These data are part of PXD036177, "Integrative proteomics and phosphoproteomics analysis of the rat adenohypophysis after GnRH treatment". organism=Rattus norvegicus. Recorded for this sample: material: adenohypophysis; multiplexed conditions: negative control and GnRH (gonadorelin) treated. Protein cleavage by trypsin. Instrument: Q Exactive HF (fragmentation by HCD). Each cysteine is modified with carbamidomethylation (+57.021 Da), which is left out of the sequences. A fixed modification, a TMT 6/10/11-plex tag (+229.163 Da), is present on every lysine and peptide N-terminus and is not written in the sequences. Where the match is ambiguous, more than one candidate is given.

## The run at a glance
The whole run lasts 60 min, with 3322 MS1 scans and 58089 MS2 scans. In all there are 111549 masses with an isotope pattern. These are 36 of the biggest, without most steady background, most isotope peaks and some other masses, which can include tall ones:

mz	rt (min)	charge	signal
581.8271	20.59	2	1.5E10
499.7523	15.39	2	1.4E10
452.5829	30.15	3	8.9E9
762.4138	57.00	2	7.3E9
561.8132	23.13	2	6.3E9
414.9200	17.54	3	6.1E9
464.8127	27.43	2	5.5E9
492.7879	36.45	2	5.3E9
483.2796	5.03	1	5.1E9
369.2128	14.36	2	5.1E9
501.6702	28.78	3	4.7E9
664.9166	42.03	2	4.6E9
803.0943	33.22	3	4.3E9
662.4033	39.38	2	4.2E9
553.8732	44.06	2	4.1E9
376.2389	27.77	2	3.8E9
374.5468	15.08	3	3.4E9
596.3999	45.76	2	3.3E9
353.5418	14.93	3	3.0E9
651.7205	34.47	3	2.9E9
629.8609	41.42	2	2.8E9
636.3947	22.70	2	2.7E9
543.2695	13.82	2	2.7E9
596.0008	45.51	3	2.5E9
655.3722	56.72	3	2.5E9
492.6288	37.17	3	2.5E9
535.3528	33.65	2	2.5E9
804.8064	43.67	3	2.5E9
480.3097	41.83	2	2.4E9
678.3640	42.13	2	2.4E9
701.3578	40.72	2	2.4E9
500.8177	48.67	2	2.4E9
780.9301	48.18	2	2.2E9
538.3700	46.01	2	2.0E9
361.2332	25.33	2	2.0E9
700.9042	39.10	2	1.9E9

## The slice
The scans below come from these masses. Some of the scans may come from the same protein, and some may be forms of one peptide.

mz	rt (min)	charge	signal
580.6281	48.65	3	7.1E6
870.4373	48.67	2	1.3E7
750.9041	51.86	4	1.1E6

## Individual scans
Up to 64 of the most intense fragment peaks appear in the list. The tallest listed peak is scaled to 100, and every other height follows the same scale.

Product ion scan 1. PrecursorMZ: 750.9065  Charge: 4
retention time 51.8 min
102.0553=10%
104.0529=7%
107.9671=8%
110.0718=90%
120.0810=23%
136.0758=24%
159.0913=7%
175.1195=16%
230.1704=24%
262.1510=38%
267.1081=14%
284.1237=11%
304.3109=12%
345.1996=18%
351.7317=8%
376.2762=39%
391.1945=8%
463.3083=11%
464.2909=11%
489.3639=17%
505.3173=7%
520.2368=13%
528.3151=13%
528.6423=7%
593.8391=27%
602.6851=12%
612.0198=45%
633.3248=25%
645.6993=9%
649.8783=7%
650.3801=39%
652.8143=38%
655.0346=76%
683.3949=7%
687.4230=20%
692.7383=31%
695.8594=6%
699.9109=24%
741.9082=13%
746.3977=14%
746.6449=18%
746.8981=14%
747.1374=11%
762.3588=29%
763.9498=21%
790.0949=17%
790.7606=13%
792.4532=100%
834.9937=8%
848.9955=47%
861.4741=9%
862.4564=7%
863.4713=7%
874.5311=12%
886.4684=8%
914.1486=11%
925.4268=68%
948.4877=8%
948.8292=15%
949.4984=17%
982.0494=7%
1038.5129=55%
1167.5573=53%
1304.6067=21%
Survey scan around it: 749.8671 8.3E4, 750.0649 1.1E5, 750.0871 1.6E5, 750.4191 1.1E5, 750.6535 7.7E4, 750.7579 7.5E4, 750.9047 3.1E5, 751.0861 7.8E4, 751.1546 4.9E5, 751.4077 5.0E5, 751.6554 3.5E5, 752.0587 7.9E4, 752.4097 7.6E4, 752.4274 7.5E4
Assignments:
175.1195 → y1 +R
262.1510 → y2 +S
391.1945 → y3 +E
520.2368 → y4 +E
633.3248 → y5 +L
762.3588 → y6 +E
925.4268 → y7 +Y
1038.5129 → y8 +L
1167.5573 → y9 +E
1304.6067 → y10 +H
652.8143 → y10++
345.1996 → b1 +D
351.7317 → b2++ +K
464.2909 → b4++ +PQ
528.3151 → b5++ +Q
593.8391 → b6++ +M
650.3801 → b7++ +I
699.9109 → b8++ +V
763.9498 → b9++ +Q
792.4532 → b10++ +G
848.9955 → b11++ +I
612.0198 → b12+++ +H
982.0494 → b13++ +E
655.0346 → b13+++
692.7383 → b14+++ +L
790.0949 → b16+++ +YE
746.3977 → precursor-H2O++++
746.6449 → precursor-NH3++++
267.1081 → internal HE
102.0553 → Imm-E
104.0529 → Imm-M
110.0718 → Imm-H
136.0758 → Imm-Y
230.1704 → intact tag
746.8981 → precursor-NH3++++ 13C
Leading candidate: DKPQQMIVQGIHELYELEESR
Estimated confidence: confident
Other possibilities: none close
From: Zinc-regulated GTPase metalloprotein activator 1 (Zng1, Q99MB4)

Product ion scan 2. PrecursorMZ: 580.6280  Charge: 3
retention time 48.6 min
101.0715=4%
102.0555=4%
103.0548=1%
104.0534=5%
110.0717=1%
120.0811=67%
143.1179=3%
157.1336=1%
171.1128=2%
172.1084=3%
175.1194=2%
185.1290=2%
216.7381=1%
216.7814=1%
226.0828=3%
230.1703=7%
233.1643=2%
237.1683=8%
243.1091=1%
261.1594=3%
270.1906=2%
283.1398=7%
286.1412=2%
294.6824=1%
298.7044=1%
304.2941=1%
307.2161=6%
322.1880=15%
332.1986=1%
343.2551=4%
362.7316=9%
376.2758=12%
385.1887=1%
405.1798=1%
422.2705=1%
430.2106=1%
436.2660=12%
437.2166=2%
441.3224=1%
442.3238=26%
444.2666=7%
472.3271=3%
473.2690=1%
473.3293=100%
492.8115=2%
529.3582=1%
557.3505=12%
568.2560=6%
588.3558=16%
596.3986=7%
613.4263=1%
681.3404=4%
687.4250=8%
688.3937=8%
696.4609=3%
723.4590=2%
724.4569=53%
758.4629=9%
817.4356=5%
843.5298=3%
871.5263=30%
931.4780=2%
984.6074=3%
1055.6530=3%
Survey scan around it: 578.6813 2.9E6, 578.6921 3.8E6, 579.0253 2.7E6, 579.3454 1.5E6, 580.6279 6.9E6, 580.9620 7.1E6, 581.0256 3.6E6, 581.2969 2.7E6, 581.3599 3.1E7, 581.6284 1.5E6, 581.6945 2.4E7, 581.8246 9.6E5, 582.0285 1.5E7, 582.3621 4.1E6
Assignments:
175.1194 → y1 +R
322.1880 → y2 +F
437.2166 → y3 +D
568.2560 → y4 +M
681.3404 → y5 +I
444.2666 → b2 +VD
557.3505 → b3 +I
688.3937 → b4 +M
817.4356 → b5 +E
931.4780 → b6 +N
529.3582 → a3
101.0715 → Imm-Q
102.0555 → Imm-E
104.0534 → Imm-M
120.0811 → Imm-F
230.1703 → intact tag
Leading candidate: VDIMENQIMDFR
Estimated confidence: confident
Other possibilities: none close
From: Glutathione S-transferase Mu 5 (Gstm5, Q9Z1B2)

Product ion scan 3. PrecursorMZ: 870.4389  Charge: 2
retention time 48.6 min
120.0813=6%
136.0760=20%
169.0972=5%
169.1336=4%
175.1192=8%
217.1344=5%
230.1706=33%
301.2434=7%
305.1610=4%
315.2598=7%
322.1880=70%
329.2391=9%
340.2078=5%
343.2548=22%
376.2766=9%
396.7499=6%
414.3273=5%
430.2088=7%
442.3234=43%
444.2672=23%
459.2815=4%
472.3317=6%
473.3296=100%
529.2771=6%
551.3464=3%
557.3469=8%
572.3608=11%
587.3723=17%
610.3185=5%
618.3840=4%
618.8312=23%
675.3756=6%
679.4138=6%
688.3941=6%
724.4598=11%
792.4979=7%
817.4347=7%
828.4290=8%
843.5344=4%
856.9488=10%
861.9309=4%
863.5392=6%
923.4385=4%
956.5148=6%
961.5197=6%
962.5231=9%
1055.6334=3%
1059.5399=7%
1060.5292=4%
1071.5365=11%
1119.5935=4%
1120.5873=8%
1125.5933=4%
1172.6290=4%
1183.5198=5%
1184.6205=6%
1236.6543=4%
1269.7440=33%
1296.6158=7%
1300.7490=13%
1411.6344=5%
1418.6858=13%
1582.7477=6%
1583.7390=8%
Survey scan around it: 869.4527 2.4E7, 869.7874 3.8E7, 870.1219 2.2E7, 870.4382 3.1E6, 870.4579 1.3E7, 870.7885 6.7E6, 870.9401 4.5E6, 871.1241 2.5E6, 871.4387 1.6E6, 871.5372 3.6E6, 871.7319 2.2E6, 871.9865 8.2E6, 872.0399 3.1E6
The same neutral mass as scan 2, at another charge and at about the same time. Shared peaks include that scan's b2, b3, b4, b5, y1 and y2.
Assignments:
175.1192 → y1 +R
322.1880 → y2 +F
923.4385 → y7
1183.5198 → y9 +ME
1296.6158 → y10 +I
1411.6344 → y11 +D
329.2391 → b1 +V
444.2672 → b2 +D
557.3469 → b3 +I
688.3941 → b4 +M
817.4347 → b5 +E
1059.5399 → b7 +NQ
1172.6290 → b8 +I
1418.6858 → b10 +MD
305.1610 → y2-NH3
301.2434 → a1
861.9309 → precursor-NH3++
120.0813 → Imm-F
230.1706 → intact tag
Leading candidate: VDIMENQIMDFR
Estimated confidence: confident
Other possibilities: none close
From: Glutathione S-transferase Mu 5 (Gstm5, Q9Z1B2)

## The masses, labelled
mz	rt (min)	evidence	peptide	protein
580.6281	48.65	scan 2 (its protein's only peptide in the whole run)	VDIMENQIMDFR	Gstm5 (rests on one peptide)
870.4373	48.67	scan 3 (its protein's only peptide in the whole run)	VDIMENQIMDFR	Gstm5 (rests on one peptide)
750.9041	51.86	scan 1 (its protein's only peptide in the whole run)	DKPQQMIVQGIHELYELEESR	Zng1 (rests on one peptide)